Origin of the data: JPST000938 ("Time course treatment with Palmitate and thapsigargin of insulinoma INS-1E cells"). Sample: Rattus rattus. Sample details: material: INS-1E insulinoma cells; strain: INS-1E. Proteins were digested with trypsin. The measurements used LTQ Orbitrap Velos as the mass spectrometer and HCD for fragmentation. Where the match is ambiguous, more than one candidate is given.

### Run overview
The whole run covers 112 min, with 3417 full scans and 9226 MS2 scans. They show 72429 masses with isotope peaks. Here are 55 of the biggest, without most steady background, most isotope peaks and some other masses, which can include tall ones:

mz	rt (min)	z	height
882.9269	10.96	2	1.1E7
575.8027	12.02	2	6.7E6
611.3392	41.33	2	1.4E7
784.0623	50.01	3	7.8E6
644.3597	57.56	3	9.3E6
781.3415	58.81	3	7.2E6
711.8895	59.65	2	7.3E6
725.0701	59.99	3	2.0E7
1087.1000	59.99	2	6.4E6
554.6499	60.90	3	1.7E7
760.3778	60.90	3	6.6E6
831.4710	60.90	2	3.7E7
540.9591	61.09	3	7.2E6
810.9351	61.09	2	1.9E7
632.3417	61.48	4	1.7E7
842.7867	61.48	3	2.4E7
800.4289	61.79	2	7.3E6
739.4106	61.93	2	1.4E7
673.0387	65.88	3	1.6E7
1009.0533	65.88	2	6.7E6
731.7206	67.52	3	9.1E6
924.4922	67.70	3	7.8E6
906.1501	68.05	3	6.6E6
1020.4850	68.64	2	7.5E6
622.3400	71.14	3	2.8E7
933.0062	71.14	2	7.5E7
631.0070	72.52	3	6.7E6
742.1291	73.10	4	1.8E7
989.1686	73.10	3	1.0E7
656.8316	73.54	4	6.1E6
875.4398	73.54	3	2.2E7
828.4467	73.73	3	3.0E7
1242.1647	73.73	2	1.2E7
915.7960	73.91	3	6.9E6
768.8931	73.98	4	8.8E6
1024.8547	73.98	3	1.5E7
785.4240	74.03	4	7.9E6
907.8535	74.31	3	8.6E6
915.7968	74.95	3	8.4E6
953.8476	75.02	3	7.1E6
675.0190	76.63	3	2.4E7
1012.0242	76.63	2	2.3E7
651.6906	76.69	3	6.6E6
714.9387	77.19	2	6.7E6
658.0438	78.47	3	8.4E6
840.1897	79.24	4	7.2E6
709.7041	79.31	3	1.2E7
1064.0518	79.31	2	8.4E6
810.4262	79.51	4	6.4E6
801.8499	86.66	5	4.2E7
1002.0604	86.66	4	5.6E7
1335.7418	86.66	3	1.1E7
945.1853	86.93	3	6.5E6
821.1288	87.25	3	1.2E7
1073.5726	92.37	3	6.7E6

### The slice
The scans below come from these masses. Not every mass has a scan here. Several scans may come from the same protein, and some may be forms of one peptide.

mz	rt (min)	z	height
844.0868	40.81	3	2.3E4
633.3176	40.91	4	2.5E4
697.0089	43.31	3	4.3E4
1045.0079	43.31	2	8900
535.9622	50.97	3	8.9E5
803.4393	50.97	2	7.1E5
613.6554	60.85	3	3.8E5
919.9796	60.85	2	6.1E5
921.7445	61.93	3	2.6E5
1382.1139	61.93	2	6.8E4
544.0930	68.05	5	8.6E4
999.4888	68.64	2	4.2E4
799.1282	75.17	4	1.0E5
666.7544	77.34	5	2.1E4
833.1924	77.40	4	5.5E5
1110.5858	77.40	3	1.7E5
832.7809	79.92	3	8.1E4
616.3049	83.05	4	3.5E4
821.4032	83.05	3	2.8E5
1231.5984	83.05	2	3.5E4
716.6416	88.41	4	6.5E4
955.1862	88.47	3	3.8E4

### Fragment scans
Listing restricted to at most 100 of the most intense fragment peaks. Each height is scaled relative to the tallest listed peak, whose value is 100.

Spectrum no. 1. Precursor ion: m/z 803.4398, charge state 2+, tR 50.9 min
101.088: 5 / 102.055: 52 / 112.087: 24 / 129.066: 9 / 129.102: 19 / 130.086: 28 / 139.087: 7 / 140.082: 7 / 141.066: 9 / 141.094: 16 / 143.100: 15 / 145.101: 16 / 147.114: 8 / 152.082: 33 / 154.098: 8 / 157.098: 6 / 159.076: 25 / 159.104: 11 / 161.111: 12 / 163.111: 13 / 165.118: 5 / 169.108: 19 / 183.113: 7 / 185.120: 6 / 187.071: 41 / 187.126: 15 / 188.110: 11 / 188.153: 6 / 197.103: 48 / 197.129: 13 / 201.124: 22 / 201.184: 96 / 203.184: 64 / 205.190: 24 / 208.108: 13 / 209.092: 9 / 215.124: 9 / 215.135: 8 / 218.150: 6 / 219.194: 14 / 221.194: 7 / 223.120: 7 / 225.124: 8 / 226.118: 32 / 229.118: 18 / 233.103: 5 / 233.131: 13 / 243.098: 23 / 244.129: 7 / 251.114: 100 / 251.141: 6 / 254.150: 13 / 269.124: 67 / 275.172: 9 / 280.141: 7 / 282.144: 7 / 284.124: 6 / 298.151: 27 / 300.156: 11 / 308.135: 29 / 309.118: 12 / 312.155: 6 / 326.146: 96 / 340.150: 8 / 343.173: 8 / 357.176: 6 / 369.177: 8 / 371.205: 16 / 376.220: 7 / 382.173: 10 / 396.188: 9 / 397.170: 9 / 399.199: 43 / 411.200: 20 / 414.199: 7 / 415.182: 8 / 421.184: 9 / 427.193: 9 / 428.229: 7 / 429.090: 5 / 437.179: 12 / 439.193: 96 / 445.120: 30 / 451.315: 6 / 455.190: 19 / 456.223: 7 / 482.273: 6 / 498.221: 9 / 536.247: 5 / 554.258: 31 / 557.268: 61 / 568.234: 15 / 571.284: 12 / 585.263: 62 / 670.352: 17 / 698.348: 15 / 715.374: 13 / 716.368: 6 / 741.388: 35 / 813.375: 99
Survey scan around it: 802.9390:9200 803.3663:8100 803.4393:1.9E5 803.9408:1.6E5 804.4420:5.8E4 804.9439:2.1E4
Peptide: (ac)-AERGELDLTGAK(itraq8)
Certainty: 99%
From: General transcription factor IIF subunit 2 (Gtf2f2, Q01750, Rattus norvegicus)
Annotation:
- 813.38: b7
- 439.19: b4-NH3
- 585.26: b5
- 557.27: a5
- 102.06: immonium E
- 399.20: b3
- 112.09: immonium R-NH3
- 243.10: b2
- 670.35: a6
- 371.21: a3
- 698.35: b6
- 568.23: b5-NH3
- 382.17: b3-NH3
- 456.22: b4
- 428.23: a4
- 451.32: y1

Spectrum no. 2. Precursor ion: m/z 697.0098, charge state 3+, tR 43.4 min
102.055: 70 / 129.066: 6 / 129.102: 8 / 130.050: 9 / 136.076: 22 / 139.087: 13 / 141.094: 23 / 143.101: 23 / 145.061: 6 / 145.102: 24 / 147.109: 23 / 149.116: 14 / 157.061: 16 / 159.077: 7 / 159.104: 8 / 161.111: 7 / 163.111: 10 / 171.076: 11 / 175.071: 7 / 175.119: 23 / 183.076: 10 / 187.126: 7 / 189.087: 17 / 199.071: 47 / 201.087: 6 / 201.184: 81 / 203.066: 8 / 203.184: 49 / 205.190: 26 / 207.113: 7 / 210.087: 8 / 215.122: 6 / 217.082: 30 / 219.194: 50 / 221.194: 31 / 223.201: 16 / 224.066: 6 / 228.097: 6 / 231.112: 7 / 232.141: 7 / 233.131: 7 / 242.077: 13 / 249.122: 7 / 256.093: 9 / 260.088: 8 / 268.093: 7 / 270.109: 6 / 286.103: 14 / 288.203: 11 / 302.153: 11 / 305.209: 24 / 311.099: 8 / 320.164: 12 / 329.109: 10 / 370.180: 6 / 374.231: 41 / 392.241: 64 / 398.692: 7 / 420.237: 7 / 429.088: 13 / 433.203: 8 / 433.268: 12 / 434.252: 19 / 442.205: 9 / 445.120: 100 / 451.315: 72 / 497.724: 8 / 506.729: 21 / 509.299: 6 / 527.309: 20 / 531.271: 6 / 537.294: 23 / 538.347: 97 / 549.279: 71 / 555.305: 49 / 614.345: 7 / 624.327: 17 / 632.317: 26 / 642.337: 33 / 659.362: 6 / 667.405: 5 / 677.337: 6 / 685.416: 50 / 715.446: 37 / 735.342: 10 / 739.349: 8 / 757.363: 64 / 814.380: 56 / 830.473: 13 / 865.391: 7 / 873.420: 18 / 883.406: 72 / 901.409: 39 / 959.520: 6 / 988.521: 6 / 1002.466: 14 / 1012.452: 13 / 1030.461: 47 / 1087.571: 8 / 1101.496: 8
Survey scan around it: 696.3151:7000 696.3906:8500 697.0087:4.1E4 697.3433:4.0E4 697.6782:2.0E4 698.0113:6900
Peptide: (itraq8)-SYSDGSEASSEFSK(itraq8)
Certainty: 99%
From: Oxysterol-binding protein (Osbpl3, D3ZHZ3, Rattus norvegicus)
Annotation:
- 538.35: y2
- 451.32: y1
- 883.41: b6-H2O
- 102.06: immonium E
- 757.36: b4
- 392.24: b1
- 814.38: b5
- 685.42: y3
- 555.31: b2
- 1030.46: b7
- 901.41: b6
- 642.34: b3
- 305.21: intact tag
- 537.29: b2-H2O
- 136.08: immonium Y
- 527.31: a2
- 873.42: a6
- 624.33: b3-H2O
- 1002.47: a7
- 1012.45: b7-H2O
- 242.08: int(SDG-H2O)
- 739.35: b4-H2O
- 1101.50: b8
- 260.09: int(SDG)
- 614.35: a3
- 988.52: y6
- 667.41: y3-H2O

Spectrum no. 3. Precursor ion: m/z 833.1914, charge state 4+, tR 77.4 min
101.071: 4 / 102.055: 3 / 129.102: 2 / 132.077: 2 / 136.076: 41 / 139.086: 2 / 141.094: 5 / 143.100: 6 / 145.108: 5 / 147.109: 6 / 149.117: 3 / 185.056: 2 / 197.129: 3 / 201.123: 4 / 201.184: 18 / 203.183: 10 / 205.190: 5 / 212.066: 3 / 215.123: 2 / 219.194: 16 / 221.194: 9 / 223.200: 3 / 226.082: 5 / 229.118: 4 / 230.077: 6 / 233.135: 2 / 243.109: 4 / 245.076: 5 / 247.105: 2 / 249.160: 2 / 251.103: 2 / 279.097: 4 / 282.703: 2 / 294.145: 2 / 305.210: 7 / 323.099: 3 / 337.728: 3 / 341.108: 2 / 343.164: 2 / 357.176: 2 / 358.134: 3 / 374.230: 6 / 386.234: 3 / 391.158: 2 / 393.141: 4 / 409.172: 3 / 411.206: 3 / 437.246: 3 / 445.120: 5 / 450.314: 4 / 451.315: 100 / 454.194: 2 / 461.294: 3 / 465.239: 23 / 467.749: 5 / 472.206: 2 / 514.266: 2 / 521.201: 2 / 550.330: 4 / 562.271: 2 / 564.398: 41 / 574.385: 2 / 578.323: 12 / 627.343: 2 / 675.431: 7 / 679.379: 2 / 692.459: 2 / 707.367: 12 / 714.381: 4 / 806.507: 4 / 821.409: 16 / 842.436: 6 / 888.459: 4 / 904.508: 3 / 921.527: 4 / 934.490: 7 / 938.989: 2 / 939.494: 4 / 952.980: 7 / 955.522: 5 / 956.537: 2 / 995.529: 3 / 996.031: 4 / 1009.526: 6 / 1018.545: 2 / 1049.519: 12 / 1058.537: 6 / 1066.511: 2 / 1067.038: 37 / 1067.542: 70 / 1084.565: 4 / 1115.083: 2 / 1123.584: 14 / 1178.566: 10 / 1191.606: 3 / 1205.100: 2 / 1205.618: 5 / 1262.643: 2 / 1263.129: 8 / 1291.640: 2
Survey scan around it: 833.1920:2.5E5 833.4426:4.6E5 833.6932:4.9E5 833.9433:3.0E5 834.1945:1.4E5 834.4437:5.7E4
Peptide: (itraq8)-C(cam)IENLDELQSLRELDLYDNQIK(itraq8)
Certainty: 99%
From: Protein phosphatase 1 regulatory subunit 7 (Ppp1r7, Q5HZV9, Rattus norvegicus)
Annotation:
- 451.32: y1
- 1067.54: b15++ 13C
- 136.08: immonium Y
- 564.40: y2
- 1067.04: b15++
- 465.24: b1
- 821.41: b4
- 1123.58: b16++
- 707.37: b3
- 578.32: b2
- 1049.52: b6
- 1178.57: b7
- 305.21: intact tag
- 952.98: b13++
- 675.43: y3-NH3
- 934.49: b5
- 1058.54: b15-NH3++
- 230.08: int(DN)
- 1009.53: b14++
- 1205.62: b17++ 13C
- 245.08: int(DE)
- 243.11: int(NQ)
- 101.07: immonium Q
- 393.14: int(YDN)
- 229.12: int(LD)
- 888.46: b12++
- 279.10: int(YD)
- 921.53: y5
- 806.51: y4
- 201.12: int(SL)
- 550.33: a2
- 358.13: int(DNQ)
- 102.06: immonium E
- 437.25: a1
- 904.51: y5-NH3
- 692.46: y3
- 679.38: a3
- 514.27: int(RELD)
- 1291.64: b8
- 1205.10: b17++
- 251.10: int(YD-CO)
- 1262.64: b18++
- 1115.08: b16-NH3++
- 521.20: int(YDNQ)
- 343.16: int(NLD)
- 357.18: int(IEN)
- 472.21: int(ENLD)
- 282.70: y2++

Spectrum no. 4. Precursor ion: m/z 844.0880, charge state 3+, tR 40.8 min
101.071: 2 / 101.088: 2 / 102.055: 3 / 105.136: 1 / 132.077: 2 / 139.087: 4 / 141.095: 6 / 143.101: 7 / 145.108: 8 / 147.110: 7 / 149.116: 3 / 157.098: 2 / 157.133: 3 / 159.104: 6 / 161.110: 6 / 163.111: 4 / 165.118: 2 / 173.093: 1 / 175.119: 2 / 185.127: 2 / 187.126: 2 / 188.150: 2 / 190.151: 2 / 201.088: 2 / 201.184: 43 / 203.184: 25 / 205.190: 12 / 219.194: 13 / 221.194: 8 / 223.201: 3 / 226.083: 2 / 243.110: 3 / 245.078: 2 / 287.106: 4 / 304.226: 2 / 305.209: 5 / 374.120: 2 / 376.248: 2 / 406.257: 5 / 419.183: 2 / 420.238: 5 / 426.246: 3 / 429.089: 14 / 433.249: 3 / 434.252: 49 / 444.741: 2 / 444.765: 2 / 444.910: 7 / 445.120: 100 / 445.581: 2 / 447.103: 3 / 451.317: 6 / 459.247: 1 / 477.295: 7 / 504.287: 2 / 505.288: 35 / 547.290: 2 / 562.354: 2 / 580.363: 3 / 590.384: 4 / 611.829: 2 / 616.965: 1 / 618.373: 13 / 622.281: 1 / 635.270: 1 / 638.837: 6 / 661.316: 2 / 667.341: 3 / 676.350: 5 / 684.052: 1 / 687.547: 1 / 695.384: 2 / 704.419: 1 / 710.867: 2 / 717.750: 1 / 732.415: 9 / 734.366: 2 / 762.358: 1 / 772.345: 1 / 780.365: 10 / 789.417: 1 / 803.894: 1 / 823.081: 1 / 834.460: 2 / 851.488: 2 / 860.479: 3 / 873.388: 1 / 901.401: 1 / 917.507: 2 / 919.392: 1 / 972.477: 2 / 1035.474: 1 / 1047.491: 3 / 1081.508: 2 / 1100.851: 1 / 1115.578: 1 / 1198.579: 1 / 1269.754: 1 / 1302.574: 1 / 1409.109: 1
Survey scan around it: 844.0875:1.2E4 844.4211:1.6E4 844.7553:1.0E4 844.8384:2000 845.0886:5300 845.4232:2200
Peptide: (itraq8)-EAINQGM(ox)DEELERDEK(itraq8)
Certainty: 99%
From: Pyruvate dehydrogenase E1 component subunit beta, mitochondrial (Pdhb, P49432, Rattus norvegicus)
Annotation:
- 434.25: b1
- 505.29: b2
- 618.37: b3
- 732.42: b4
- 477.30: a2
- 451.32: y1
- 305.21: intact tag
- 676.35: y8++
- 406.26: a1
- 590.38: a3
- 426.25: y4++
- 102.06: immonium E
- 667.34: y8-H2O++
- 580.36: y2
- 860.48: b5
- 695.38: y3
- 851.49: y4
- 562.35: y2-H2O
- 101.07: immonium Q
- 611.83: y7++
- 834.46: y4-NH3
- 374.12: int(DEE)
- 704.42: a4

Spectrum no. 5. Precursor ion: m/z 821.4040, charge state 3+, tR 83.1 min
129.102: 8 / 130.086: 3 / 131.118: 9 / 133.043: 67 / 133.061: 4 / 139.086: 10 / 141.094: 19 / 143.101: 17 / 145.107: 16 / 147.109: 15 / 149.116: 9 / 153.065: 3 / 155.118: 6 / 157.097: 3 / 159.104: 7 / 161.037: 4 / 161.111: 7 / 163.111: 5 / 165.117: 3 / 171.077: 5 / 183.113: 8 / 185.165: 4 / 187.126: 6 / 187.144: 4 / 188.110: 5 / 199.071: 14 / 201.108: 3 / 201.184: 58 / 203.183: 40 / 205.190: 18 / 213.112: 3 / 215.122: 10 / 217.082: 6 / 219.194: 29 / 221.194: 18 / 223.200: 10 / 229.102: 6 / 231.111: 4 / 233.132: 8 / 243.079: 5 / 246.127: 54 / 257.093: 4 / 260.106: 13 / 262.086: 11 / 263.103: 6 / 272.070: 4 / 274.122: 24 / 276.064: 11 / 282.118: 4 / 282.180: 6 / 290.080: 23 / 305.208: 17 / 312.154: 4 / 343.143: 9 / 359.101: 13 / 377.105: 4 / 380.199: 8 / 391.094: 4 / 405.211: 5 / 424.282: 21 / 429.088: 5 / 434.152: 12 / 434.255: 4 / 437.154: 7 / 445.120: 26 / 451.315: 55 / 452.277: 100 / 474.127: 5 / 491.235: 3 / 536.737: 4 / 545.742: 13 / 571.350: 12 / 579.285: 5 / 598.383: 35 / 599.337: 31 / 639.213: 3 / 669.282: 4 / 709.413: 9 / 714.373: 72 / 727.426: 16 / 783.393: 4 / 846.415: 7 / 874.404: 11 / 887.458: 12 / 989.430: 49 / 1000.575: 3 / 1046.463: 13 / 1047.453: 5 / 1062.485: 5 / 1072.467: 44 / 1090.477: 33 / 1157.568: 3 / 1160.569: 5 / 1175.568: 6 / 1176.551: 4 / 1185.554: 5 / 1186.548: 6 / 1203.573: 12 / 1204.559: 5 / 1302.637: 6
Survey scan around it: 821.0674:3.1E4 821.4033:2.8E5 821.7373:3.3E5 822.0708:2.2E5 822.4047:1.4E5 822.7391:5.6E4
Peptide: (itraq8)-FFDC(cam)DTLVC(cam)LC(cam)EFK(itraq8)
Certainty: 99%
From: p21-activated protein kinase-interacting protein 1 (Pak1ip1, F7FPY4, Rattus norvegicus)
Annotation:
- 452.28: b1
- 714.37: b3
- 133.04: immonium C(cam)
- 451.32: y1
- 989.43: b5
- 1072.47: b6-H2O
- 598.38: y2
- 1090.48: b6
- 424.28: a1
- 305.21: intact tag
- 727.43: y3
- 359.10: int(C(cam)DT-H2O)
- 887.46: y4
- 1203.57: b7
- 571.35: a2
- 434.15: int(C(cam)LC(cam))
- 874.40: b4
- 709.41: y3-H2O
- 846.42: a4
- 437.15: int(C(cam)EF)
- 1186.55: b7-H2O 13C
- 1302.64: b8
- 1175.57: a7
- 1204.56: b7 13C
- 1160.57: y6
- 1062.49: a6
- 1185.55: b7-H2O
- 391.09: int(DC(cam)D)
- 377.11: int(C(cam)DT)

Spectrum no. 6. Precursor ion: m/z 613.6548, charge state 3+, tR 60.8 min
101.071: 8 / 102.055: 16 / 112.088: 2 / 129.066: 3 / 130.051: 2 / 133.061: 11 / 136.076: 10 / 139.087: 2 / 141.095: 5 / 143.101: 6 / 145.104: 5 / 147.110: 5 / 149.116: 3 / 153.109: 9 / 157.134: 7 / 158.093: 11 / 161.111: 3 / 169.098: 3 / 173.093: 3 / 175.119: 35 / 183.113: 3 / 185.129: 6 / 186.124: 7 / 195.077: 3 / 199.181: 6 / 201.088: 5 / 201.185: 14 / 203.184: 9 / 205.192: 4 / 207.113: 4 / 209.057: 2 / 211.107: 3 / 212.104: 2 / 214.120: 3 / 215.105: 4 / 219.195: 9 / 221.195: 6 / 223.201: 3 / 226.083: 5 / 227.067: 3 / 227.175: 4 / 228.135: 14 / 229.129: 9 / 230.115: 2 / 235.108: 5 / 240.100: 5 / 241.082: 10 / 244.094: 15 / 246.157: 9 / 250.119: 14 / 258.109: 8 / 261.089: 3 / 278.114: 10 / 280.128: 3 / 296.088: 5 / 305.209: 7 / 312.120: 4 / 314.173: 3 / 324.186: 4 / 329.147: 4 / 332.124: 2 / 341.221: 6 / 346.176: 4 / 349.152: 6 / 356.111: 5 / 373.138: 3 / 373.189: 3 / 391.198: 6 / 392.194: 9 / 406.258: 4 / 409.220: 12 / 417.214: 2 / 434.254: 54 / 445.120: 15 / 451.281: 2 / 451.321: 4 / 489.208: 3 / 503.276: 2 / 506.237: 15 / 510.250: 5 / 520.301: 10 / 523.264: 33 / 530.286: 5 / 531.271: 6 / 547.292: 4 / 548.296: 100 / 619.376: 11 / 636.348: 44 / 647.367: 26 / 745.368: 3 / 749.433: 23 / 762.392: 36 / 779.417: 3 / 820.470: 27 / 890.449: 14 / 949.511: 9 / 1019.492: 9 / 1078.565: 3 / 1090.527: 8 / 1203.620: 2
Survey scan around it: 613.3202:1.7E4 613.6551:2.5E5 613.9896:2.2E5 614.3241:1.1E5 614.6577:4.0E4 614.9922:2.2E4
Peptide: (itraq8)-ENVDQEALLNYAR
Certainty: 99%
From: F-actin monooxygenase (Mical3, A0A8I6A4K7, Rattus norvegicus)
Annotation:
- 548.30: b2
- 434.25: b1
- 636.35: y5
- 762.39: b4
- 175.12: y1
- 523.26: y4
- 820.47: y7
- 647.37: b3
- 749.43: y6
- 102.06: immonium E
- 244.09: int(DQ)
- 506.24: y4-NH3
- 890.45: b5
- 228.14: int(LN)
- 250.12: int(NY-CO)
- 409.22: y3
- 158.09: y1-NH3
- 619.38: a3
- 136.08: immonium Y
- 520.30: a2
- 278.11: int(NY)
- 246.16: y2
- 229.13: y2-NH3
- 392.19: y3-NH3
- 949.51: y8
- 1019.49: b6
- 101.07: immonium Q
- 1090.53: b7
- 258.11: int(QE)
- 186.12: int(NV-CO)
- 305.21: intact tag
- 157.13: int(AL-CO)
- 185.13: int(AL)
- 391.20: int(LNY)
- 199.18: int(LL-CO)
- 531.27: b2-NH3
- 341.22: int(LLN)
- 349.15: int(NYA)
- 240.10: int(QE-H2O)
- 201.09: int(EA)
- 530.29: b2-H2O
- 235.11: int(YA)
- 329.15: int(NVD)
- 406.26: a1
- 215.11: int(VD)
- 207.11: int(YA-CO)
- 227.18: int(LL)
- 214.12: int(NV)
- 173.09: int(EA-CO)
- 745.37: b4-NH3
- 314.17: int(EAL)
- 373.14: int(DQE)
- 230.12: int(QE-CO)
- 112.09: immonium R-NH3
- 1203.62: b8

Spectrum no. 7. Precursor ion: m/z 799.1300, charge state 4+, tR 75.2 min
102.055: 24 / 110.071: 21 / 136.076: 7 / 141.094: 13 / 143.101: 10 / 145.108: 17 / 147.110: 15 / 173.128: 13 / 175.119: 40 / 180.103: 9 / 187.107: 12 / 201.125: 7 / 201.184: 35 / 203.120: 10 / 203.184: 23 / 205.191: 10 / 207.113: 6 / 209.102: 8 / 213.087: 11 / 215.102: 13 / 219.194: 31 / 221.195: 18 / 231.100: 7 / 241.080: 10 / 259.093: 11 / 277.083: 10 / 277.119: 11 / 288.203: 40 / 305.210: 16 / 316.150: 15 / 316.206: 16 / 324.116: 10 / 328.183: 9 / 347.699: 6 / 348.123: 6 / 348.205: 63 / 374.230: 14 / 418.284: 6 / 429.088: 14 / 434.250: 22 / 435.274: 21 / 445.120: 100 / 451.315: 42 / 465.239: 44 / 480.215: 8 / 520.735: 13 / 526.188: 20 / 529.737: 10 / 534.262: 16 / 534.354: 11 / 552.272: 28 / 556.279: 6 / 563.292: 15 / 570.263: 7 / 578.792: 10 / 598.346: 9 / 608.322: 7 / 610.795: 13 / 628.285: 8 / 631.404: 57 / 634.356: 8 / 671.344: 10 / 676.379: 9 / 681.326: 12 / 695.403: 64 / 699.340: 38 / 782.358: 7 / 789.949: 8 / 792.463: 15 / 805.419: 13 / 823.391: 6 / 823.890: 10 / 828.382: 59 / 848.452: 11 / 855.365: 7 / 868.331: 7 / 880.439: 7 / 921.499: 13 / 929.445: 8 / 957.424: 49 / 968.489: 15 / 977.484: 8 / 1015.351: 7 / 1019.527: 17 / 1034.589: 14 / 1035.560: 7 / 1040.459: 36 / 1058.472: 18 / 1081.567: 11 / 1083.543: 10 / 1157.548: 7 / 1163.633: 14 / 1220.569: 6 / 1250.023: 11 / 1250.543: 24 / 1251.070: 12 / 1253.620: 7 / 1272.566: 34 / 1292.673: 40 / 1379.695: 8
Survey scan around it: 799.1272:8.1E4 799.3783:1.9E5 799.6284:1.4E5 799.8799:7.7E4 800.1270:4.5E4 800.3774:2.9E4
Peptide: (itraq8)-C(cam)SFEETVDVLM(ox)EAAAHGESDPM(ox)K(itraq8)
Certainty: 99%
From: DNA-directed RNA polymerase subunit (Polr2a, D4A5A6, Rattus norvegicus)
Annotation:
- 695.40: y3
- 348.21: y3++
- 828.38: b4
- 631.40: y3-CH4SO
- 957.42: b5
- 465.24: b1
- 451.32: y1
- 699.34: b3
- 1040.46: b6-H2O
- 1272.57: b8
- 552.27: b2
- 102.06: immonium E
- 110.07: immonium H
- 1058.47: b6
- 1019.53: y7-CH4SO
- 316.21: y3-CH4SO++
- 534.26: b2-H2O
- 305.21: intact tag
- 316.15: int(TVD)
- 610.80: y8++
- 681.33: b3-H2O
- 534.35: y2-CH4SO
- 578.79: y8-CH4SO++
- 671.34: a3
- 598.35: y2
- 328.18: int(DVL)
- 1157.55: b7
- 880.44: y5-NH3
- 348.12: int(M(ox)EA)

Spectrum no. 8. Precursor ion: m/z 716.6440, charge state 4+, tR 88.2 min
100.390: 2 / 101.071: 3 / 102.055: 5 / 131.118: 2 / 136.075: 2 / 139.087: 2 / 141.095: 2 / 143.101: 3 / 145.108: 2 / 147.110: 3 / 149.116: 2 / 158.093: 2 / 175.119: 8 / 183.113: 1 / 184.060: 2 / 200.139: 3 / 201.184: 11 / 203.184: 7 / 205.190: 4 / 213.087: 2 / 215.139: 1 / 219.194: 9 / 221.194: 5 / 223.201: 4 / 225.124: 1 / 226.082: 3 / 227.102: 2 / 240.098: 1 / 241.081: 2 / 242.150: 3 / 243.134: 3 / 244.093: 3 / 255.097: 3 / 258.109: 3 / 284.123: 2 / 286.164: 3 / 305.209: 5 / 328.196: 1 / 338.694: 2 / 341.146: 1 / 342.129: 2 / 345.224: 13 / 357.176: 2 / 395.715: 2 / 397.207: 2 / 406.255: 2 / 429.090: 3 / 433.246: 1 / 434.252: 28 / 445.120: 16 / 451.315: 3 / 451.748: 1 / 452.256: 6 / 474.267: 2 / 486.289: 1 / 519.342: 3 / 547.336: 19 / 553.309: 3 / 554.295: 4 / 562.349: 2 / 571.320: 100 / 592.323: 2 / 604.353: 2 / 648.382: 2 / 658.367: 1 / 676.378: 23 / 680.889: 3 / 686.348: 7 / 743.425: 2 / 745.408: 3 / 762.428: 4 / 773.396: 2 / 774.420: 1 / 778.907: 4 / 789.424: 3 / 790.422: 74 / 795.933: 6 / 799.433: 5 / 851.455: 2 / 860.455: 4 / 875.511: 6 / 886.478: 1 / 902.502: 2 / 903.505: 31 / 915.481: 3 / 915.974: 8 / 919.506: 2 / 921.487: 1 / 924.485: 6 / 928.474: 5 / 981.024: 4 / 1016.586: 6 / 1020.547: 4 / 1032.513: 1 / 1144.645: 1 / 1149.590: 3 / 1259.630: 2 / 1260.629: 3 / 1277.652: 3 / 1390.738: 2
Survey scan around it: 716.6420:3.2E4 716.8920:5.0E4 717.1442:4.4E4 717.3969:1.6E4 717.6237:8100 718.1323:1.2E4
Peptide: (itraq8)-ELENIIQETEK(itraq8)ELDPEGLR
Certainty: 99%
From: Protein OS-9 (Os9, Q5RKH6, Rattus norvegicus)
Annotation:
- 571.32: y5
- 790.42: b4
- 903.51: b5
- 434.25: b1
- 676.38: b3
- 547.34: b2
- 345.22: y3
- 175.12: y1
- 915.97: y13-NH3++
- 686.35: y6
- 795.93: y11++
- 1016.59: b6
- 924.49: y13++
- 875.51: a5
- 928.47: y8
- 799.43: y7
- 305.21: intact tag
- 102.06: immonium E
- 554.30: y5-NH3
- 762.43: a4
- 860.46: y12++
- 981.02: y14++
- 226.08: int(EN-H2O)
- 242.15: int(IQ)
- 243.13: int(LE)
- 553.31: y5-H2O
- 680.89: y9++
- 915.48: y13-H2O++
- 258.11: int(QE)
- 244.09: int(EN)
- 519.34: a2
- 745.41: y10++
- 286.16: y5++
- 101.07: immonium Q
- 357.18: int(LEN)
- 851.46: y12-H2O++
- 562.35: int(EK(itraq8))
- 284.12: int(PEG)
- 773.40: b4-NH3
- 342.13: int(DPE)
- 397.21: int(PEGL)
- 474.27: y4
- 406.26: a1
- 158.09: y1-NH3
- 213.09: int(DP)
- 227.10: int(PE)
- 648.38: a3
- 225.12: int(LE-H2O)
- 658.37: b3-H2O
- 886.48: b5-NH3
- 240.10: int(QE-H2O)
- 1144.65: b7
- 328.20: y3-NH3
- 215.14: int(LE-CO)

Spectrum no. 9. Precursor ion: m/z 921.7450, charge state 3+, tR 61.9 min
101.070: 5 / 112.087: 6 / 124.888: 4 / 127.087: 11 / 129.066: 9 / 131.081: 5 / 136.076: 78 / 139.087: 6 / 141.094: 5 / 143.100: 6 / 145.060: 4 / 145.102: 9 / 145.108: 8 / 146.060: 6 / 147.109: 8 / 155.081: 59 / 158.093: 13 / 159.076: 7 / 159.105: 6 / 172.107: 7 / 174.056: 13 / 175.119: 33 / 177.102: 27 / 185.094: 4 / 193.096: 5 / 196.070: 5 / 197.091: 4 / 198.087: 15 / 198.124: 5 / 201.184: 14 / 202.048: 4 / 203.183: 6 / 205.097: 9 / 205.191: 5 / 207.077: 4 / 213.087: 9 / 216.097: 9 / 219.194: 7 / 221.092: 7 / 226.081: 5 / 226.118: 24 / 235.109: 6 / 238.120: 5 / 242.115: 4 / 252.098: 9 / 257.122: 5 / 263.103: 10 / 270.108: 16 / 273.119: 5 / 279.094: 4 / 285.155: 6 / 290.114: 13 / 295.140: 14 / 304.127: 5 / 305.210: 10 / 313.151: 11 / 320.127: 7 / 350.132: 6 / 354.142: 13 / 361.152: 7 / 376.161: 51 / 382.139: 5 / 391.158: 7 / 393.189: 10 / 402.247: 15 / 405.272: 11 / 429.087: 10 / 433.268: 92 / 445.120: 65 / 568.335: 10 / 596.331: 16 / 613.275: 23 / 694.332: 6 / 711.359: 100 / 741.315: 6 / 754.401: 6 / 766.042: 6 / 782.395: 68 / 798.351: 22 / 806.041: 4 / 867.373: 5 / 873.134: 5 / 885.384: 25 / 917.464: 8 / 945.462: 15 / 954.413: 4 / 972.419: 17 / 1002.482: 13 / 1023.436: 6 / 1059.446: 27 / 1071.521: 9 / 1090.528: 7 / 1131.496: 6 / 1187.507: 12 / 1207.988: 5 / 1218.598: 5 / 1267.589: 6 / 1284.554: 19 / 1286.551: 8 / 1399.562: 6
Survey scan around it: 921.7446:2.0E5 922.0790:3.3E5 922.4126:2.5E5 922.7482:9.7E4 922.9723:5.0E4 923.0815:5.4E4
Peptide: (itraq8)-QYDAYGSAGFDPGASSSGQGYW(diox)R
Certainty: 90%
From: DnaJ homolog subfamily A member 3, mitochondrial (Dnaja3, A6K4R9, Rattus norvegicus)
Annotation:
- 711.36: b3
- 433.27: b1
- 136.08: immonium Y
- 782.40: b4
- 155.08: int(PG)
- 376.16: y2-NH3
- 175.12: y1
- 177.10: int(GF-CO)
- 1059.45: y9
- 885.38: y7
- 226.12: int(PGA)
- 613.28: y4
- 798.35: y6
- 1284.55: y12
- 972.42: y8
- 596.33: b2
- 270.11: int(DPG)
- 945.46: b5
- 198.09: int(GSA-H2O)
- 1002.48: b6
- 354.14: int(YW(diox)-CO)
- 158.09: y1-NH3
- 1187.51: y11
- 313.15: int(PGAS)
- 127.09: int(PG-CO)
- 405.27: a1
- 568.34: a2
- 305.21: intact tag
- 393.19: y2
- 263.10: int(FD)
- 1071.52: b7-H2O
- 216.10: int(GSA)
- 129.07: int(AG)
- 205.10: int(GF)
- 213.09: int(DP)
- 917.46: a5
- 221.09: int(YG)
- 391.16: y6-NH3++
- 320.13: int(GFD)
- 159.08: int(SA)
- 694.33: b3-NH3
- 350.13: int(YDA)
- 235.11: int(AY)
- 1399.56: y13
- 741.32: y5
- 754.40: a4
- 112.09: immonium R-NH3
- 382.14: int(YW(diox))
- 131.08: int(SA-CO)
- 193.10: int(YG-CO)
- 101.07: immonium Q
- 273.12: int(SGQ)
- 867.37: y7-H2O
- 954.41: y8-H2O
- 145.06: int(GS)
- 279.09: int(YD)
- 185.09: int(DP-CO)

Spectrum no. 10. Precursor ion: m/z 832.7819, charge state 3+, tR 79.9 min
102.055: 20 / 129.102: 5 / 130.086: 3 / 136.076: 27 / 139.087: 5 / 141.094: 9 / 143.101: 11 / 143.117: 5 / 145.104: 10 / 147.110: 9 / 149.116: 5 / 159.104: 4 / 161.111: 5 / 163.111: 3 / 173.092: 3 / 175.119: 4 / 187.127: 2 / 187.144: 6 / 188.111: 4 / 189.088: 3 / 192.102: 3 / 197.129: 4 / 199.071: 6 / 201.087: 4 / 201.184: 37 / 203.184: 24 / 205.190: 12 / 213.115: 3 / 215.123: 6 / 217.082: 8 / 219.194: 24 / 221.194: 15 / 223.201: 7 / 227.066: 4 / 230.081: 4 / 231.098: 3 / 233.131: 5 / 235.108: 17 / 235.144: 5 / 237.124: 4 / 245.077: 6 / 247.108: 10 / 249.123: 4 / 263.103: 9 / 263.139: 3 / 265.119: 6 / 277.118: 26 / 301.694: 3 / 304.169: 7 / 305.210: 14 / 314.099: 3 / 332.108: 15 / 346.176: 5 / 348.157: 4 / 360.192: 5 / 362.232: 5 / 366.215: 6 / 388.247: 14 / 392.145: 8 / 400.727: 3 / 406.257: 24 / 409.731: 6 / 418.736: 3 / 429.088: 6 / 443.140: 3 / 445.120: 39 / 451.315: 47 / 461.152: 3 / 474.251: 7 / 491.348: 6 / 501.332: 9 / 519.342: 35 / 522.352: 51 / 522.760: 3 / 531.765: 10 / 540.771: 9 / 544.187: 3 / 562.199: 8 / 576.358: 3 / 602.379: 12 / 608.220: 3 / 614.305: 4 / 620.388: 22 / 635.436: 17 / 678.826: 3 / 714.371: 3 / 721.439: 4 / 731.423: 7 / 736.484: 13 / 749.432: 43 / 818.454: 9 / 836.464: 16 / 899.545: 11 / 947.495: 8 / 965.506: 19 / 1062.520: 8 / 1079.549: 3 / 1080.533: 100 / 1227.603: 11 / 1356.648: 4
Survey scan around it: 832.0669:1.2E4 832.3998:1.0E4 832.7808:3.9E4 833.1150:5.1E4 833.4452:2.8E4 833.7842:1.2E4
Peptide: (itraq8)-TLTESEDFEAAVYTLAK(itraq8)
Certainty: 99%
From: N-acylethanolamine-hydrolyzing acid amidase (Naaa, Q5KTC7, Rattus norvegicus)
Annotation:
- 1080.53: b7
- 522.35: y2
- 451.32: y1
- 749.43: b4
- 519.34: b2
- 136.08: immonium Y
- 277.12: int(FE)
- 406.26: b1
- 620.39: b3
- 102.06: immonium E
- 965.51: b6
- 235.11: int(DF-CO)
- 635.44: y3
- 836.46: b5
- 332.11: int(SED)
- 305.21: intact tag
- 736.48: y4
- 602.38: b3-H2O
- 899.55: y5
- 1227.60: b8
- 247.11: int(YT-H2O)
- 263.10: int(DF)
- 501.33: b2-H2O
- 818.45: b5-H2O
- 392.15: int(EDF)
- 1062.52: b7-H2O
- 947.50: b6-H2O
- 217.08: int(ES)
- 731.42: b4-H2O
- 265.12: int(YT)
- 199.07: int(ES-H2O)
- 245.08: int(ED)
- 491.35: a2
- 235.14: int(VY-CO)
- 249.12: int(FE-CO)
- 201.09: int(EA)
- 1356.65: b9
- 721.44: a4
- 237.12: int(YT-CO)
- 348.16: int(FEA)
- 227.07: int(ED-H2O)
- 263.14: int(VY)
- 231.10: int(TE)
- 461.15: int(ESED)
- 314.10: int(SED-H2O)
- 189.09: int(ES-CO)
- 173.09: int(EA-CO)

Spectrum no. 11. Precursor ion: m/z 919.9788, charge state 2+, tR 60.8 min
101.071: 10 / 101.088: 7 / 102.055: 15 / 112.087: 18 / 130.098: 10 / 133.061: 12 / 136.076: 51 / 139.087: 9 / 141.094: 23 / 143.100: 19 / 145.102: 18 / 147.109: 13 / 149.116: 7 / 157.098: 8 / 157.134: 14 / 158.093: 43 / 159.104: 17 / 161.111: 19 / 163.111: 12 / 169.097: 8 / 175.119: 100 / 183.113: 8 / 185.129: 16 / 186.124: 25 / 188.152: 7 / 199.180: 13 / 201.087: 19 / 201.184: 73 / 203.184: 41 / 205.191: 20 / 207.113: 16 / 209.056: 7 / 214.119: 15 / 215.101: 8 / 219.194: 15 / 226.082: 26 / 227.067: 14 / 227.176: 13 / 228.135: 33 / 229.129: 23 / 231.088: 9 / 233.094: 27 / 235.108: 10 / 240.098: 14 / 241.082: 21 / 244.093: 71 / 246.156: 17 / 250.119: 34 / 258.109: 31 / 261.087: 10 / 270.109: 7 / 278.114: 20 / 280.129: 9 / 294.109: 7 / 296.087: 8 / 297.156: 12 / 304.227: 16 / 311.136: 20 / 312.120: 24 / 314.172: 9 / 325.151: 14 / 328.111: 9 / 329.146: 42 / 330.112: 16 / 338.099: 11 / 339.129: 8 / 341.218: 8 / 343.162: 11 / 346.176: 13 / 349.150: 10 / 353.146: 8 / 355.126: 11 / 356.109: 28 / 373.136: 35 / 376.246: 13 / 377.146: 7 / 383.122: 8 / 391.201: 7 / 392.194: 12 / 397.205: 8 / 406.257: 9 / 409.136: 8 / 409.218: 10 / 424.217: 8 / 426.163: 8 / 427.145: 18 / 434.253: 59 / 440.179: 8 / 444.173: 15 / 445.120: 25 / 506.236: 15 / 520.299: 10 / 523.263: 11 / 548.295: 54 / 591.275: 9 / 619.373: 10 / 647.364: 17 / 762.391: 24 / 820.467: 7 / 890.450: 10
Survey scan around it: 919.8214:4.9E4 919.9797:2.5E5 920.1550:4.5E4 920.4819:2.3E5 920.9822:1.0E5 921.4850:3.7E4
Same neutral mass as scan 6, at another charge and at about the same time. The peaks in common include that scan's b3, b4, b5, y1, y2, y3, y4 and y7.
Peptide: (itraq8)-ENVDQEALLNYAR
Certainty: 99%
From: F-actin monooxygenase (Mical3, A0A8I6A4K7, Rattus norvegicus)
Annotation:
- 175.12: y1
- 434.25: b1
- 548.30: b2
- 136.08: immonium Y
- 158.09: y1-NH3
- 329.15: int(NVD)
- 373.14: int(DQE)
- 762.39: b4
- 229.13: y2-NH3
- 112.09: immonium R-NH3
- 246.16: y2
- 647.36: b3
- 102.06: immonium E
- 444.17: int(DQEA)
- 506.24: y4-NH3
- 392.19: y3-NH3
- 523.26: y4
- 343.16: int(VDQ)
- 355.13: int(DQE-H2O)
- 619.37: a3
- 409.22: y3
- 890.45: b5
- 349.15: int(NYA)
- 520.30: a2
- 101.07: immonium Q
- 314.17: int(EAL)
- 406.26: a1
- 341.22: int(LLN)
- 820.47: y7
- 391.20: int(LNY)

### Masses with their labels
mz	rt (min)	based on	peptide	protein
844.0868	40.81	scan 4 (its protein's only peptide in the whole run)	(itraq8)-EAINQGM(ox)DEELERDEK(itraq8)	Pdhb (rests on one peptide)
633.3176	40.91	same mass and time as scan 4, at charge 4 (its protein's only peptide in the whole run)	(itraq8)-EAINQGM(ox)DEELERDEK(itraq8)	Pdhb (rests on one peptide)
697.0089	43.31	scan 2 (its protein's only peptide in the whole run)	(itraq8)-SYSDGSEASSEFSK(itraq8)	Osbpl3 (rests on one peptide)
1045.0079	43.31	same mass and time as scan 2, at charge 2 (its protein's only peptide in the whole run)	(itraq8)-SYSDGSEASSEFSK(itraq8)	Osbpl3 (rests on one peptide)
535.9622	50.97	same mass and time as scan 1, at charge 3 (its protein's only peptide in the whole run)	(ac)-AERGELDLTGAK(itraq8)	Gtf2f2 (rests on one peptide)
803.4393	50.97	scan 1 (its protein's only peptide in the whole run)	(ac)-AERGELDLTGAK(itraq8)	Gtf2f2 (rests on one peptide)
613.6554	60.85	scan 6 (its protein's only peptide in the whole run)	(itraq8)-ENVDQEALLNYAR	Mical3 (rests on one peptide)
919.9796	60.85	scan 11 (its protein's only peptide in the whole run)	(itraq8)-ENVDQEALLNYAR	Mical3 (rests on one peptide)
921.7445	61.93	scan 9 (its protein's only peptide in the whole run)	(itraq8)-QYDAYGSAGFDPGASSSGQGYW(diox)R	Dnaja3 (rests on one peptide)
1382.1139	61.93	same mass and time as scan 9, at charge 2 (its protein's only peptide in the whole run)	(itraq8)-QYDAYGSAGFDPGASSSGQGYW(diox)R	Dnaja3 (rests on one peptide)
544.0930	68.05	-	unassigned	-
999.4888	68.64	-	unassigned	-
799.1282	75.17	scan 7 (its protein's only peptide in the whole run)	(itraq8)-C(cam)SFEETVDVLM(ox)EAAAHGESDPM(ox)K(itraq8)	Polr2a (rests on one peptide)
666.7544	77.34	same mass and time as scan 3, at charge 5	(itraq8)-C(cam)IENLDELQSLRELDLYDNQIK(itraq8)	Ppp1r7
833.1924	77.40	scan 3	(itraq8)-C(cam)IENLDELQSLRELDLYDNQIK(itraq8)	Ppp1r7
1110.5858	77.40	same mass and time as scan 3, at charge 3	(itraq8)-C(cam)IENLDELQSLRELDLYDNQIK(itraq8)	Ppp1r7
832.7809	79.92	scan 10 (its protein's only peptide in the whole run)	(itraq8)-TLTESEDFEAAVYTLAK(itraq8)	Naaa (rests on one peptide)
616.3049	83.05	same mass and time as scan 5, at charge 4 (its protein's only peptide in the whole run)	(itraq8)-FFDC(cam)DTLVC(cam)LC(cam)EFK(itraq8)	Pak1ip1 (rests on one peptide)
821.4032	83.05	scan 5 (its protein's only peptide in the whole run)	(itraq8)-FFDC(cam)DTLVC(cam)LC(cam)EFK(itraq8)	Pak1ip1 (rests on one peptide)
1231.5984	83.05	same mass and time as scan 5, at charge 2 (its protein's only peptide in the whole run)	(itraq8)-FFDC(cam)DTLVC(cam)LC(cam)EFK(itraq8)	Pak1ip1 (rests on one peptide)
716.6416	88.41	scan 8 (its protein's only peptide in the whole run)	(itraq8)-ELENIIQETEK(itraq8)ELDPEGLR	Os9 (rests on one peptide)
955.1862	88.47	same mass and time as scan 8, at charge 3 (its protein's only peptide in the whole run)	(itraq8)-ELENIIQETEK(itraq8)ELDPEGLR	Os9 (rests on one peptide)